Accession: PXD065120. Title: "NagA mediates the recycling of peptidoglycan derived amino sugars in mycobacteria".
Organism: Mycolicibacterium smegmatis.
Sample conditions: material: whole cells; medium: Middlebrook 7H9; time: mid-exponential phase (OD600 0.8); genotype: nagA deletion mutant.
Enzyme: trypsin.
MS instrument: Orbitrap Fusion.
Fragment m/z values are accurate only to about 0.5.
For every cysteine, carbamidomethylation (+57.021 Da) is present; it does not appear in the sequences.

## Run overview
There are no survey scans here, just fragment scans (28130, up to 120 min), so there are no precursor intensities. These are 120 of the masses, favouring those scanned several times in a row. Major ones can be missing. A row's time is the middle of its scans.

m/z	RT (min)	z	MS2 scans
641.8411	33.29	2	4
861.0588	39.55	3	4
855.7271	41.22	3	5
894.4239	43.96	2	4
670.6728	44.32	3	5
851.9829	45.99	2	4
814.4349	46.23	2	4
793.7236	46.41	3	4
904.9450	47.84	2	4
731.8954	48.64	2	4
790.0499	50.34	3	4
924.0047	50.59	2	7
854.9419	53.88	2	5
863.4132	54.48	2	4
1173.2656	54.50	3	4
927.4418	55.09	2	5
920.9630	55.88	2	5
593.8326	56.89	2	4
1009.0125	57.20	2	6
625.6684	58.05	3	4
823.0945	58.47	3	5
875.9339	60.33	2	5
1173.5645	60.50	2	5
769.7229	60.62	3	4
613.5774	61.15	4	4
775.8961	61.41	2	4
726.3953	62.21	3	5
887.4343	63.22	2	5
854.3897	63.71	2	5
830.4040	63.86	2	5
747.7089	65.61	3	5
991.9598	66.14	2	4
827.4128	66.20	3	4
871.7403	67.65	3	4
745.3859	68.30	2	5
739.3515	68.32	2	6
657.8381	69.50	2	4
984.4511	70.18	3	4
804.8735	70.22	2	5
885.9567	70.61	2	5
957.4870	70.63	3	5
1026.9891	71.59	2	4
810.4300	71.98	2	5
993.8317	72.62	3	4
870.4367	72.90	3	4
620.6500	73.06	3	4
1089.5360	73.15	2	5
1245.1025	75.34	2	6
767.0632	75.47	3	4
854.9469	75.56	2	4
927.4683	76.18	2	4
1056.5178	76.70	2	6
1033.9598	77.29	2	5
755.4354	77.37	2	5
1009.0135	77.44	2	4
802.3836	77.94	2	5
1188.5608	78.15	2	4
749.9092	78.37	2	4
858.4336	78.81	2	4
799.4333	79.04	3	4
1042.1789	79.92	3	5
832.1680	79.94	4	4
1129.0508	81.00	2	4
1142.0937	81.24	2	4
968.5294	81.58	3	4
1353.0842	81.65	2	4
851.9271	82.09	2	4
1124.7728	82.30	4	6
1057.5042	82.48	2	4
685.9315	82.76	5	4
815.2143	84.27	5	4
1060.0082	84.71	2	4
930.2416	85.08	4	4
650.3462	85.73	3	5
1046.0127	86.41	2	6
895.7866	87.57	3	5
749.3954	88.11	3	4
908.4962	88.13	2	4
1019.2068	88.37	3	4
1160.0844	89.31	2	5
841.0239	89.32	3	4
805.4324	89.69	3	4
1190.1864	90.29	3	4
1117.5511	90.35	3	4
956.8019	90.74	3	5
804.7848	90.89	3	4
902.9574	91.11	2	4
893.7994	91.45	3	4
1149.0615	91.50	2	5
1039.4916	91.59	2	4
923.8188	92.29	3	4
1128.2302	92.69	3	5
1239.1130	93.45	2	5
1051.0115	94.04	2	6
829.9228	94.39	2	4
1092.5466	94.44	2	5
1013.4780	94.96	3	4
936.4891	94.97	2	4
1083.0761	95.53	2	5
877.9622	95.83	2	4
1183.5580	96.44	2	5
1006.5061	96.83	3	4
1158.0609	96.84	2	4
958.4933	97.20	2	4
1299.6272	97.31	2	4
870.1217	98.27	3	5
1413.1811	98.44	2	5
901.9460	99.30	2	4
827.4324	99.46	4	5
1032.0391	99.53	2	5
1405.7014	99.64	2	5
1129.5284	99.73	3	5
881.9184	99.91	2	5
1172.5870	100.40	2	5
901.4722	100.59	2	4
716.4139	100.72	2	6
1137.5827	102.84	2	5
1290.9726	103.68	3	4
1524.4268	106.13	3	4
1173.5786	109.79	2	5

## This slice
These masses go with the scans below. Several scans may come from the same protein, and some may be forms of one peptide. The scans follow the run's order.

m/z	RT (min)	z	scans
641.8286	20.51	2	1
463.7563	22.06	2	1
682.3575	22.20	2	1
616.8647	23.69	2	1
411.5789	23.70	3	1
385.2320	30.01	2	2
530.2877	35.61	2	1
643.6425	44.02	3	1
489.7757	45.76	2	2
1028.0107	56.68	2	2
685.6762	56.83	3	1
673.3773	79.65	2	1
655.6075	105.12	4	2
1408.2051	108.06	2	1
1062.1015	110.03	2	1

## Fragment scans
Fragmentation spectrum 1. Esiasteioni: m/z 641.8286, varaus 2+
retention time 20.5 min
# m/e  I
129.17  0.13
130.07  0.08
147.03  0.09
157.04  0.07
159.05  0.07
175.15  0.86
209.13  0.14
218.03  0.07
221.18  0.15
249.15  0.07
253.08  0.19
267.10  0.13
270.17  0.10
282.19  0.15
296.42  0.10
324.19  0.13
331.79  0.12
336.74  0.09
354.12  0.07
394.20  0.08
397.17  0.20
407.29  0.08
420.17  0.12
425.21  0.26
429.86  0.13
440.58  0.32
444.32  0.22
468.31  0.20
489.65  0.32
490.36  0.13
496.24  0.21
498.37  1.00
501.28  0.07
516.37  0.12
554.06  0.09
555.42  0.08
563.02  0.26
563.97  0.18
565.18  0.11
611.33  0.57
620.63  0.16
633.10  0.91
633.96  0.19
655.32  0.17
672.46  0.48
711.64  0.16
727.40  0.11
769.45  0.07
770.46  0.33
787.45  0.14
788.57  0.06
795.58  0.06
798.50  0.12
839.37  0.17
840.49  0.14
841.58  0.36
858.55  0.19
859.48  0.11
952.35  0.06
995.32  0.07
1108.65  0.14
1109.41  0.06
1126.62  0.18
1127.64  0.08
Proposed sequence: ASEHADVEIRR
Reliability: 99%
Other possibilities: nothing close
Marked peaks: 157.04 is y1-H2O, 159.05 is b2, 175.15 is y1, 270.17 is b3-H2O, 336.74 is y5^2, 394.20 is y6^2, 397.17 is a4, 407.29 is b4-H2O, 420.17 is b8^2, 425.21 is b4, 429.86 is y7^2, 444.32 is y3, 496.24 is b5, 498.37 is y8^2, 563.02 is y9^2, 611.33 is b6, 633.10 is prec-H2O^2, 672.46 is y5, 769.45 is y6-H2O, 770.46 is y6-NH3, 787.45 is y6, 788.57 is y6 isotope, 839.37 is b8, 858.55 is y7, 859.48 is y7 isotope, 952.35 is b9, 1108.65 is b10

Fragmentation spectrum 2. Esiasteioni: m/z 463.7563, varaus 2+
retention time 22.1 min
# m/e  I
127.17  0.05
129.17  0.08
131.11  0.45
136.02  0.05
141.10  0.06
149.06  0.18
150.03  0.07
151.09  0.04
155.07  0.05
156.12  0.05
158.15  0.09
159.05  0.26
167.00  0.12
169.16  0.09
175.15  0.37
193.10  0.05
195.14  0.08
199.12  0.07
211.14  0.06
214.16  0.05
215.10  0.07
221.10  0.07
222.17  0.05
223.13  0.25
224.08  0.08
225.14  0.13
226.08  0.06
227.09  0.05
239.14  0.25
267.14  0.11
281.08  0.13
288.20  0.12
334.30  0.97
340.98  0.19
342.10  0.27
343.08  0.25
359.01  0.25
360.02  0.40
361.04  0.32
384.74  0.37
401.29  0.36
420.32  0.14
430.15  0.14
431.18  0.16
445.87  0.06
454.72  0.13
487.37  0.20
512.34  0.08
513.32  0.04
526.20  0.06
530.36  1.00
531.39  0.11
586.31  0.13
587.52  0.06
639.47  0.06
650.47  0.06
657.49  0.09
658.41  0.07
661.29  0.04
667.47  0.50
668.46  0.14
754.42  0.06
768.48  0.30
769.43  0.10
Proposed sequence: SATHELIR
Reliability: 99%
Other possibilities: nothing close
Marked peaks: 131.11 is a2, 141.10 is b2-H2O, 158.15 is y1-NH3, 159.05 is b2, 175.15 is y1, 288.20 is y2, 334.30 is y5^2, 384.74 is y6^2, 401.29 is y3, 420.32 is y7^2, 454.72 is prec-H2O^2, 512.34 is y4-H2O, 526.20 is b5, 530.36 is y4, 531.39 is y4 isotope, 639.47 is b6, 650.47 is y5-NH3, 667.47 is y5, 668.46 is y5 isotope, 768.48 is y6, 769.43 is y6 isotope

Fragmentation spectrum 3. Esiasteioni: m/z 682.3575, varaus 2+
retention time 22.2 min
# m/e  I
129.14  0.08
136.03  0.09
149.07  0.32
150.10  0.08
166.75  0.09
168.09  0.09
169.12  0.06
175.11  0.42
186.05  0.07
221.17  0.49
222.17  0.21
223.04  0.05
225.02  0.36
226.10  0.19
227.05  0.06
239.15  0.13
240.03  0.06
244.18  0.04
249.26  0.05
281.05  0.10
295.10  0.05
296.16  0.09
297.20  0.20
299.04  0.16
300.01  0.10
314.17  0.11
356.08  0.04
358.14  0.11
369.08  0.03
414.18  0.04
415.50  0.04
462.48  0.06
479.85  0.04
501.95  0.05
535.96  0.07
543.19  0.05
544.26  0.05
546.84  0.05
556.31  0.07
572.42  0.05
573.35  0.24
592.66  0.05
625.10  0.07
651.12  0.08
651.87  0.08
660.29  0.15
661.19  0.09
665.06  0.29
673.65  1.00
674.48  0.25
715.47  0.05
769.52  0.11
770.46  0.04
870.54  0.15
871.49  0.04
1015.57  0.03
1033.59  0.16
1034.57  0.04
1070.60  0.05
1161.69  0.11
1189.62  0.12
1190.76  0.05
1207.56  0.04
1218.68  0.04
Proposed sequence: QGQYTGRPSTLR
Reliability: 90%
Other possibilities: nothing close
Marked peaks: 136.03 is Imm-Y, 168.09 is b2-H2O, 175.11 is y1, 186.05 is b2, 296.16 is b3-H2O, 297.20 is b3-NH3, 314.17 is b3, 556.31 is y5-NH3, 573.35 is y5, 673.65 is prec-H2O^2, 769.52 is y7-NH3, 770.46 is y7-NH3 isotope, 870.54 is y8-NH3 or b8-H2O, 1033.59 is y9-NH3, 1034.57 is y9-NH3 isotope, 1161.69 is y10-NH3 or a11, 1189.62 is b11, 1190.76 is b11 isotope, 1218.68 is y11-NH3

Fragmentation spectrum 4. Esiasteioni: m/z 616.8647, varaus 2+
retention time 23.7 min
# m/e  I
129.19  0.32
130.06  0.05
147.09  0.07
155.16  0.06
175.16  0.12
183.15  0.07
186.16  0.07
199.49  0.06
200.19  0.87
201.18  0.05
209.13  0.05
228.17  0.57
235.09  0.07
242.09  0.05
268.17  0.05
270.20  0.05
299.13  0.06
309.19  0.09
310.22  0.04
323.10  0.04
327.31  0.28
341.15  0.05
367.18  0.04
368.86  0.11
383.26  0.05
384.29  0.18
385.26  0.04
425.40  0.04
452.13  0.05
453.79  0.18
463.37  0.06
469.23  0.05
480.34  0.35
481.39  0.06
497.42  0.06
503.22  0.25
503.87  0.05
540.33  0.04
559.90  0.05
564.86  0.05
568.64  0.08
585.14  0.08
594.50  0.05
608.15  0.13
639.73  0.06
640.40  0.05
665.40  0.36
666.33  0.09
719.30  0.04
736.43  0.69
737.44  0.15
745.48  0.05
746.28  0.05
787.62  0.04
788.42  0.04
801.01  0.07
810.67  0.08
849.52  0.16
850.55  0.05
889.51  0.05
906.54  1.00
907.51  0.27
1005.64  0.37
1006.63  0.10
Proposed sequence: NLVGIAGKPHAR
Reliability: 99%
Other possibilities: nothing close
Marked peaks: 175.16 is y1, 200.19 is a2, 228.17 is b2, 309.19 is b3-H2O, 327.31 is b3, 367.18 is b4-NH3, 368.86 is y7^2, 383.26 is y3, 384.29 is b4, 385.26 is b4 isotope, 425.40 is y8^2, 453.79 is y9^2, 463.37 is y4-NH3, 480.34 is y4, 481.39 is y4 isotope, 497.42 is b5, 503.22 is y10^2, 559.90 is y11^2, 608.15 is prec-H2O^2, 665.40 is y6, 666.33 is y6 isotope, 736.43 is y7, 737.44 is y7 isotope, 849.52 is y8, 850.55 is b9, 889.51 is y9-NH3, 906.54 is y9, 907.51 is y9 isotope, 1005.64 is y10, 1006.63 is y10 isotope

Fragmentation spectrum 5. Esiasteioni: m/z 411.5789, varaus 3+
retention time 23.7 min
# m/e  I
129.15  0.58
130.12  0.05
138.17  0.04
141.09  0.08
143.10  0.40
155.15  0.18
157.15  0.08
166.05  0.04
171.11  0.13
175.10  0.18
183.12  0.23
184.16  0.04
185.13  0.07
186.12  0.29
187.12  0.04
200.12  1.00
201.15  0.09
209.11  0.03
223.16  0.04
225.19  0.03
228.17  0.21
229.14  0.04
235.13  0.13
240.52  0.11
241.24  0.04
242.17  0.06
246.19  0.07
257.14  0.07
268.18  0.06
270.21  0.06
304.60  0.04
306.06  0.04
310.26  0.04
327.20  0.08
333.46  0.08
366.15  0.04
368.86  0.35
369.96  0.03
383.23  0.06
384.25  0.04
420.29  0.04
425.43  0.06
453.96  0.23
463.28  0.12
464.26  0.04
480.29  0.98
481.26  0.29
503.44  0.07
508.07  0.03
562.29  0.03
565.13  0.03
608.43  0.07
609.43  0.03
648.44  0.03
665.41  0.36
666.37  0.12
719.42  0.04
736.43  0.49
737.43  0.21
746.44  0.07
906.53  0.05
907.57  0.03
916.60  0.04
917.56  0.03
Same neutral mass as scan 4, at another charge and at about the same time. Shared peaks include that scan's y4, y6, y7, y7^2, y8^2, y9, y9^2 and y10^2.
Proposed sequence: NLVGIAGKPHAR
Reliability: 99%
Other possibilities: nothing close
Marked peaks: 157.15 is y1-H2O, 175.10 is y1, 200.12 is a2, 228.17 is b2, 246.19 is y2, 327.20 is b3, 333.46 is y6^2, 368.86 is y7^2, 383.23 is y3, 425.43 is y8^2, 453.96 is y9^2, 463.28 is y4-NH3, 464.26 is y4-NH3 isotope, 480.29 is y4, 481.26 is y4 isotope, 503.44 is y10^2, 665.41 is y6, 666.37 is y6 isotope, 719.42 is y7-NH3, 736.43 is y7, 737.43 is y7 isotope, 906.53 is y9, 907.57 is y9 isotope

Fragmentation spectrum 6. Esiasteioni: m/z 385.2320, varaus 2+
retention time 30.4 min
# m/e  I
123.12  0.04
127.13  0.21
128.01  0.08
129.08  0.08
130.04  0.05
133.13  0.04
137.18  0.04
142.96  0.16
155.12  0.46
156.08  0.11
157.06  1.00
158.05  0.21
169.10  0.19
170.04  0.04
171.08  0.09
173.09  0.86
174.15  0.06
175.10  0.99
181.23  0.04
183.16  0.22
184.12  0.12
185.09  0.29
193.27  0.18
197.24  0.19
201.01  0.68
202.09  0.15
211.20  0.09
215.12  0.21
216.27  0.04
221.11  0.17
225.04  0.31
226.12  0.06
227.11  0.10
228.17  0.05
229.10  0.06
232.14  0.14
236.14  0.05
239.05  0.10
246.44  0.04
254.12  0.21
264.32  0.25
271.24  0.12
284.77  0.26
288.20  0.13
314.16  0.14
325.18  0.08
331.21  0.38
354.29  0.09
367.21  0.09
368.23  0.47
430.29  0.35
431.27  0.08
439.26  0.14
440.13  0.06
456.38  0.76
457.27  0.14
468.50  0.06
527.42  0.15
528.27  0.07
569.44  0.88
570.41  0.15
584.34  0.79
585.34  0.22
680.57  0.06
Proposed sequence: AEIAPLR
Reliability: 90%
Other possibilities: nothing close
Marked peaks: 157.06 is y1-H2O, 173.09 is a2, 175.10 is y1, 183.16 is b2-H2O, 201.01 is b2, 271.24 is y2-NH3, 288.20 is y2, 314.16 is b3, 367.21 is b4-H2O or y3-H2O, 439.26 is y4-NH3, 456.38 is y4, 457.27 is y4 isotope, 569.44 is y5, 570.41 is y5 isotope, 680.57 is y6-H2O

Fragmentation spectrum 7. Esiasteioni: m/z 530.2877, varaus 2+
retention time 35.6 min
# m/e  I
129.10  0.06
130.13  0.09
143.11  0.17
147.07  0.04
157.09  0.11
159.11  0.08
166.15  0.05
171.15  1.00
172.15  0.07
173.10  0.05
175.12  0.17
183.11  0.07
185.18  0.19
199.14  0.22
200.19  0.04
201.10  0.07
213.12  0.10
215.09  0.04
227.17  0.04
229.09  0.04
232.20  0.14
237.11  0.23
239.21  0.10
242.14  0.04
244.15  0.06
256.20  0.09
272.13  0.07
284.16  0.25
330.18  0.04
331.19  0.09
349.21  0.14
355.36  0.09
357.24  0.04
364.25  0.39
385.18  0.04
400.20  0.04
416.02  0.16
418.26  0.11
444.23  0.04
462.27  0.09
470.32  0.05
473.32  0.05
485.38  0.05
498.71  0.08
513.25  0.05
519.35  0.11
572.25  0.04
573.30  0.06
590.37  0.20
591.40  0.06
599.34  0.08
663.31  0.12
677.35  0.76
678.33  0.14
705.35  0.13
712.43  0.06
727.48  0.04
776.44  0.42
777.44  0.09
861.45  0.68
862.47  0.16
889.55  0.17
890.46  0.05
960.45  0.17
Proposed sequence: VVGVDQLSDK
Reliability: 99%
Other possibilities: nothing close
Marked peaks: 129.10 is y1-H2O, 130.13 is y1-NH3, 147.07 is y1, 171.15 is a2, 199.14 is b2, 244.15 is y2-H2O, 256.20 is b3, 331.19 is y3-H2O, 349.21 is y3, 355.36 is b4, 444.23 is y4-H2O, 462.27 is y4, 470.32 is b5, 572.25 is y5-H2O, 573.30 is y5-NH3, 590.37 is y5, 591.40 is y5 isotope, 705.35 is y6, 861.45 is y8, 862.47 is y8 isotope, 960.45 is y9

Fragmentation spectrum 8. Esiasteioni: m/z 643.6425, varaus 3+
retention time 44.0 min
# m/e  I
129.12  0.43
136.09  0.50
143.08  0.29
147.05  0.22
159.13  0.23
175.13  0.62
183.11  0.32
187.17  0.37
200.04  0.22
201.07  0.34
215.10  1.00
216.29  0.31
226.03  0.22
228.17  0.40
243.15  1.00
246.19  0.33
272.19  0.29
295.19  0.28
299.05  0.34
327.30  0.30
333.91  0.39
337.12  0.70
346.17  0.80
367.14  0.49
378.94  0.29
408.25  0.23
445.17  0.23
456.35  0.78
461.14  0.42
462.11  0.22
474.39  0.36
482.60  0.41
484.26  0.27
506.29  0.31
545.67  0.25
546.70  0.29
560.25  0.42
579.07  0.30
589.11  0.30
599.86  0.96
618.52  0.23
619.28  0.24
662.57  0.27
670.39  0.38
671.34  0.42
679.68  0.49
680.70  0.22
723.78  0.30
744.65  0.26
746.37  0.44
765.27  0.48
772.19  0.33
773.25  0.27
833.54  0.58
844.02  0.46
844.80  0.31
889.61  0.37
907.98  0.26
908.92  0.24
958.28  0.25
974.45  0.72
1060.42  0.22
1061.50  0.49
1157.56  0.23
Proposed sequence: IESAGLCHSDLSVVDGNR
Reliability: 99%
Other possibilities: nothing close
Marked peaks: 175.13 is y1, 215.10 is a2, 243.15 is b2, 346.17 is y3, 461.14 is y4, 560.25 is y5, 599.86 is y11^2, 679.68 is y12^2, 746.37 is y7, 765.27 is y14^2, 844.02 is y16^2, 974.45 is y9, 1061.50 is y10

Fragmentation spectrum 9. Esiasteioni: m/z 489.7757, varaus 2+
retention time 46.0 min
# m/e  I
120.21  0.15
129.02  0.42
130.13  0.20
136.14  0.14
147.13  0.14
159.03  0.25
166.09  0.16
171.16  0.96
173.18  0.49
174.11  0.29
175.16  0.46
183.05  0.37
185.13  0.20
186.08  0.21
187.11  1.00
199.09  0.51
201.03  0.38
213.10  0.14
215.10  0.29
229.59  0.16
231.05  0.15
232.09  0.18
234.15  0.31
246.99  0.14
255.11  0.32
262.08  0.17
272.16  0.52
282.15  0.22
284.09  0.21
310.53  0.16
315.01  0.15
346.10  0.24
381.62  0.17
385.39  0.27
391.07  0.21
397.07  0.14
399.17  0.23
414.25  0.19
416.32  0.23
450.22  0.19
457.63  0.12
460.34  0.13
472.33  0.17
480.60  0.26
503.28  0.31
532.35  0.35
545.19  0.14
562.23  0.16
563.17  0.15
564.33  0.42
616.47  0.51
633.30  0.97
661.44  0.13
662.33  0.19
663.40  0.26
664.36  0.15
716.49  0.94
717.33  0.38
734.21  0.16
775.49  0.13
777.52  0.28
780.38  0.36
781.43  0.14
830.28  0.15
Proposed sequence: VVM(ox)TFLPR
Reliability: 99%
Other possibilities: nothing close
Marked peaks: 120.21 is Imm-F, 171.16 is a2, 175.16 is y1, 199.09 is b2, 272.16 is y2, 346.10 is b3, 385.39 is y3, 532.35 is y4, 633.30 is y5, 780.38 is y6, 781.43 is y6 isotope

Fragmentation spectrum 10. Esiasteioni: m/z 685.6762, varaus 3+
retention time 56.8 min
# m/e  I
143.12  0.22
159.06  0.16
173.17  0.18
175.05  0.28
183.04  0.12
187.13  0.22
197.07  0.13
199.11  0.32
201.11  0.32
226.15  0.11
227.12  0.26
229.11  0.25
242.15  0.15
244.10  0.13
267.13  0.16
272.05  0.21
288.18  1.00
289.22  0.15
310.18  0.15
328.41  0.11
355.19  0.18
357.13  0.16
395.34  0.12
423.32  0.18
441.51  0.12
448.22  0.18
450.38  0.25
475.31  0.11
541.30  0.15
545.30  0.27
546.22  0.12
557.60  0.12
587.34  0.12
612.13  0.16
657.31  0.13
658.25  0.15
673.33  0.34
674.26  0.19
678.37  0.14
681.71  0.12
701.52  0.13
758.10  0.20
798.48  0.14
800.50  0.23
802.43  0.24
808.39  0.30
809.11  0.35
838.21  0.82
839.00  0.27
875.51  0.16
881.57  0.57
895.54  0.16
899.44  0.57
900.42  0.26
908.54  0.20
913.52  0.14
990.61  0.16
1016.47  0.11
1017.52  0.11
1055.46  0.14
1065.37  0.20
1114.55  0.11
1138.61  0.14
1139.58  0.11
Proposed sequence: AAELGVHETFTPEQAADLR
Reliability: 99%
Other possibilities: nothing close
Marked peaks: 143.12 is b2, 175.05 is y1, 244.10 is a3, 272.05 is b3, 288.18 is y2, 450.38 is y8^2, 541.30 is b6, 545.30 is y5, 546.22 is y5 isotope, 673.33 is y6, 674.26 is y6 isotope, 678.37 is b7, 758.10 is y13^2, 802.43 is y7, 875.51 is b17-H2O^2, 899.44 is y8, 900.42 is y8 isotope, 908.54 is b9, 1055.46 is b10

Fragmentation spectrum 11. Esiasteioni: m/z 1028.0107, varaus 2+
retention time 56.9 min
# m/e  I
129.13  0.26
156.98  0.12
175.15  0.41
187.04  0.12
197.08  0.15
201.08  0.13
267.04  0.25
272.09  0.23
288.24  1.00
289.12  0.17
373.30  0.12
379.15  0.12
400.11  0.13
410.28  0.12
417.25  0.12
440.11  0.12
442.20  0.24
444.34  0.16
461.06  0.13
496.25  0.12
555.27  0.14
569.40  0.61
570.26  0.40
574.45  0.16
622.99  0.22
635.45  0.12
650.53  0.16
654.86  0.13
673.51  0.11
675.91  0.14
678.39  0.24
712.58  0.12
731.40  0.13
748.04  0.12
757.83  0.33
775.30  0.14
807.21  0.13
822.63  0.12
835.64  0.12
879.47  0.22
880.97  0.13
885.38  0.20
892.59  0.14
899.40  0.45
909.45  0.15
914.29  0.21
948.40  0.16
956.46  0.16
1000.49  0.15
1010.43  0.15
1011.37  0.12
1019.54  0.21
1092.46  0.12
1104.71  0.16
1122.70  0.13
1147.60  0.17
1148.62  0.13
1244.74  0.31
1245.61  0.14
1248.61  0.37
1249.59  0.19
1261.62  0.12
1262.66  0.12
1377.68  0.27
The same neutral mass as scan 10, at another charge and at about the same time. Shared peaks include that scan's b3, b7, y1, y2, y6, y8 and y13^2.
Proposed sequence: AAELGVHETFTPEQAADLR
Reliability: 99%
Other possibilities: nothing close
Marked peaks: 175.15 is y1, 272.09 is b3, 288.24 is y2, 442.20 is b5, 574.45 is y10^2, 673.51 is y6, 678.39 is b7, 757.83 is y13^2, 892.59 is y16^2, 899.40 is y8, 1000.49 is y9, 1147.60 is y10, 1148.62 is y10 isotope, 1248.61 is y11, 1249.59 is y11 isotope, 1377.68 is y12

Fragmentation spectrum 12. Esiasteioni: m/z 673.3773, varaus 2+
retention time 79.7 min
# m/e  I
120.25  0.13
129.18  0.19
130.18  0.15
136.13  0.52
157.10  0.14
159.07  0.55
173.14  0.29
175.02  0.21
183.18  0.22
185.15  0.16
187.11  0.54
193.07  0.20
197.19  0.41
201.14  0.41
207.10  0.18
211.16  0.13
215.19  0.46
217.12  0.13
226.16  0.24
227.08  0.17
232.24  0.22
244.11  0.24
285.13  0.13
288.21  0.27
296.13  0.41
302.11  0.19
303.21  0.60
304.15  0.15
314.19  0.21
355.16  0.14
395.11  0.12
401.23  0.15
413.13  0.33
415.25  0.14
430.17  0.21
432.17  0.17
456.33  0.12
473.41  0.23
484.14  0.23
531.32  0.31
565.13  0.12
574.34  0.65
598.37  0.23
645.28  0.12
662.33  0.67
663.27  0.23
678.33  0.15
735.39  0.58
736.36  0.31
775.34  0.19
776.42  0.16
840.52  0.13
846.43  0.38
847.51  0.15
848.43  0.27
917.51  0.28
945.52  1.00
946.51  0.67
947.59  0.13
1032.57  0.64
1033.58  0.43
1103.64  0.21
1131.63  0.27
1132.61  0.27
Proposed sequence: ITVSPLGFVAEGR
Reliability: 98%
Other possibilities: nothing close
Marked peaks: 157.10 is y1-H2O, 175.02 is y1, 187.11 is a2, 197.19 is b2-H2O, 215.19 is b2, 232.24 is y2, 296.13 is b3-H2O, 314.19 is b3, 401.23 is b4, 415.25 is y4-NH3, 432.17 is y4, 473.41 is y9^2, 531.32 is y5, 678.33 is y6, 735.39 is y7, 736.36 is y7 isotope, 848.43 is y8, 945.52 is y9, 946.51 is y9 isotope, 1032.57 is y10, 1033.58 is y10 isotope, 1131.63 is y11

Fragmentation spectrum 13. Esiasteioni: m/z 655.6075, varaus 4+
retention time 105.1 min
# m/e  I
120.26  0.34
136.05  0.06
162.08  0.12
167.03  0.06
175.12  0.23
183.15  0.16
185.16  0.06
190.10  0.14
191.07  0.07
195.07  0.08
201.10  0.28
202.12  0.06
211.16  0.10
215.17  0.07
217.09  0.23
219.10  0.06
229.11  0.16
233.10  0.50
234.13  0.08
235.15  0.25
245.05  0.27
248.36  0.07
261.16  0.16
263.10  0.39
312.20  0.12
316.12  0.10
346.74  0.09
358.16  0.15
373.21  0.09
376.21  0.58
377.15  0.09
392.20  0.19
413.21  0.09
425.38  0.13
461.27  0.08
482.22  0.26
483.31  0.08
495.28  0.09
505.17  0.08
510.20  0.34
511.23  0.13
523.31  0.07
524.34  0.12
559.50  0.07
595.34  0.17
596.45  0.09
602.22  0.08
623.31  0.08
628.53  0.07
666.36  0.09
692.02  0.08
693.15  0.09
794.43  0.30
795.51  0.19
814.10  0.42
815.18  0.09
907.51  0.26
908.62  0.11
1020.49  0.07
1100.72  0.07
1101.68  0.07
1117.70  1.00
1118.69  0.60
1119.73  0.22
Proposed sequence: IFDLFDELPFAGHPIIGAAAVLHR
Reliability: 99%
Other possibilities: nothing close
Marked peaks: 120.26 is Imm-F, 175.12 is y1, 233.10 is a2, 261.16 is b2, 312.20 is y2, 358.16 is b3-H2O, 376.21 is b3, 377.15 is b3 isotope, 425.38 is y3, 461.27 is a4, 524.34 is y4, 559.50 is y11^2, 595.34 is y5, 666.36 is y6, 692.02 is y14^2, 794.43 is y8, 795.51 is y8 isotope, 814.10 is y16^2, 907.51 is y9, 908.62 is y9 isotope, 1020.49 is y10, 1100.72 is y11-NH3, 1117.70 is y11, 1118.69 is y11 isotope

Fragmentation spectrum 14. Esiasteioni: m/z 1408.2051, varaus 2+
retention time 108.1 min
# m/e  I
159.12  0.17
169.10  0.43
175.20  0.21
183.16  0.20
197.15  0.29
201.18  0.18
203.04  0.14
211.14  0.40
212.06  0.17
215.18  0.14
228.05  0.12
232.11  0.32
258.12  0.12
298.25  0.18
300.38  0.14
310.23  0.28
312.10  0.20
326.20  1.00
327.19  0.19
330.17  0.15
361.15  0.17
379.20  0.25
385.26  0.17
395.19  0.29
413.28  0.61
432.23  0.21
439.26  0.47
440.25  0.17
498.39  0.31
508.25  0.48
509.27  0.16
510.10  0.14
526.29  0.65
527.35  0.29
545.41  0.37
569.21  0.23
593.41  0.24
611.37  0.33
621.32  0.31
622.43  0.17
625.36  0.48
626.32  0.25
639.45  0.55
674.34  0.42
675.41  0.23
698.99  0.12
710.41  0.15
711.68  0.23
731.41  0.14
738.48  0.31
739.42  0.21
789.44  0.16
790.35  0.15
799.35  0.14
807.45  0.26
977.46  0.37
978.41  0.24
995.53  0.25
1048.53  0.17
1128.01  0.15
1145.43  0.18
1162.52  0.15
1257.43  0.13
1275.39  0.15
Proposed sequence: LPVESLVSSTIALDDINAGMDELAEGR
Reliability: 99%
Other possibilities: nothing close
Marked peaks: 175.20 is y1, 183.16 is a2, 211.14 is b2, 215.18 is y2-NH3, 232.11 is y2, 310.23 is b3, 361.15 is y3, 432.23 is y4, 439.26 is b4, 440.25 is b4 isotope, 508.25 is b5-H2O, 509.27 is b5-H2O isotope, 526.29 is b5, 527.35 is b5 isotope, 545.41 is y5, 611.37 is a6, 621.32 is b6-H2O, 639.45 is b6, 674.34 is y6, 675.41 is y6 isotope, 710.41 is a7, 738.48 is b7, 789.44 is y7, 807.45 is b8-H2O, 977.46 is y9, 978.41 is y9 isotope, 995.53 is b10-H2O, 1048.53 is y10, 1145.43 is y11-NH3 or y22^2, 1162.52 is y11

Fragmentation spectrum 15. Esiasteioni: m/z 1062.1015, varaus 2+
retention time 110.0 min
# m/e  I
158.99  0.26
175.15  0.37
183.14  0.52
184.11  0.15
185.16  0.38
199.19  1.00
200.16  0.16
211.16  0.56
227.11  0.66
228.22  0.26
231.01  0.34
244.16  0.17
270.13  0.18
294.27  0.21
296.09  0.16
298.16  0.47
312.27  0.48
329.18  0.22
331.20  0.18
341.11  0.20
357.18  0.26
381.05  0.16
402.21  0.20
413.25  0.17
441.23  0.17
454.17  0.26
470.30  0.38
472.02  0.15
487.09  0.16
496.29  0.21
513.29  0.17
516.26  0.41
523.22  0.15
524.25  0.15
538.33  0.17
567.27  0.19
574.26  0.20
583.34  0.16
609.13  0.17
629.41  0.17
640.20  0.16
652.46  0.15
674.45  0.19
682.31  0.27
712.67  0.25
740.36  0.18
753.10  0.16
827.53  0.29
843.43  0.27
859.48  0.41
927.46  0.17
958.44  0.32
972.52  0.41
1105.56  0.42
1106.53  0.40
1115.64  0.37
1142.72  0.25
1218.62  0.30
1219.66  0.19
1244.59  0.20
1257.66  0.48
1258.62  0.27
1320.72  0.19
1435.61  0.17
Proposed sequence: LIAGDPLSVDAVITEINALAK
Reliability: 99%
Other possibilities: nothing close
Marked peaks: 199.19 is a2, 227.11 is b2, 270.13 is a3, 298.16 is b3, 331.20 is y3, 402.21 is y4, 470.30 is b5, 516.26 is y5, 567.27 is b6, 629.41 is y6 or y12^2, 740.36 is y7-H2O, 827.53 is y16^2, 859.48 is y8, 972.52 is y9, 1142.72 is y11, 1257.66 is y12, 1258.62 is y12 isotope

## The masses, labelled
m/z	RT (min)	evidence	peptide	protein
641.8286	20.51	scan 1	ASEHADVEIRR	thyX
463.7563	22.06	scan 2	SATHELIR	thyX
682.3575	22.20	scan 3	QGQYTGRPSTLR	Phenazine biosynthesis protein PhzF (I7GGP2)
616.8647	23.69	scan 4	NLVGIAGKPHAR	Uroporphyrin-III C-methyltransferase/uroporphyrinogen-III synthase (I7G4G9)
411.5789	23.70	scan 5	NLVGIAGKPHAR	Uroporphyrin-III C-methyltransferase/uroporphyrinogen-III synthase (I7G4G9)
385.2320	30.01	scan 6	AEIAPLR	thyX
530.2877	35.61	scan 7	VVGVDQLSDK	adhE1
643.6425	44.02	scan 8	IESAGLCHSDLSVVDGNR	adhE1
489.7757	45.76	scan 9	VVM(ox)TFLPR	adhE1
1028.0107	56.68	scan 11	AAELGVHETFTPEQAADLR	adhE1
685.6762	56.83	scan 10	AAELGVHETFTPEQAADLR	adhE1
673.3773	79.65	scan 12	ITVSPLGFVAEGR	adhE1
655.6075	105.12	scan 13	IFDLFDELPFAGHPIIGAAAVLHR	Phenazine biosynthesis protein PhzF (I7GGP2)
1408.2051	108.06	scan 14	LPVESLVSSTIALDDINAGMDELAEGR	adhE1
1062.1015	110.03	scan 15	LIAGDPLSVDAVITEINALAK	Uroporphyrin-III C-methyltransferase/uroporphyrinogen-III synthase (I7G4G9)

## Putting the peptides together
- Scans 1, 2 and 6: 3 peptides of Flavin-dependent thymidylate synthase (thyX, A0QVT0). These scans cover residues 2-8, 88-95 and 200-210 of its 250 residues.
- Scans 3 and 13: 2 peptides of Phenazine biosynthesis protein PhzF (MSMEI_6598, I7GGP2). These scans cover residues 63-86 and 245-256 of its 290 residues.
- Scans 4, 5 and 15: 2 peptides of Uroporphyrin-III C-methyltransferase/uroporphyrinogen-III synthase (MSMEI_0929, I7G4G9). These scans cover residues 209-229 and 572-583 of its 643 residues.
- Scans 7, 8, 9, 10, 11, 12 and 14: 6 peptides of Zinc-type alcohol dehydrogenase (E subunit) AdhE (adhE1, I7F4P5). These scans cover residues 42-59, 88-95, 218-227, 231-249, 288-300 and 328-354 of its 363 residues.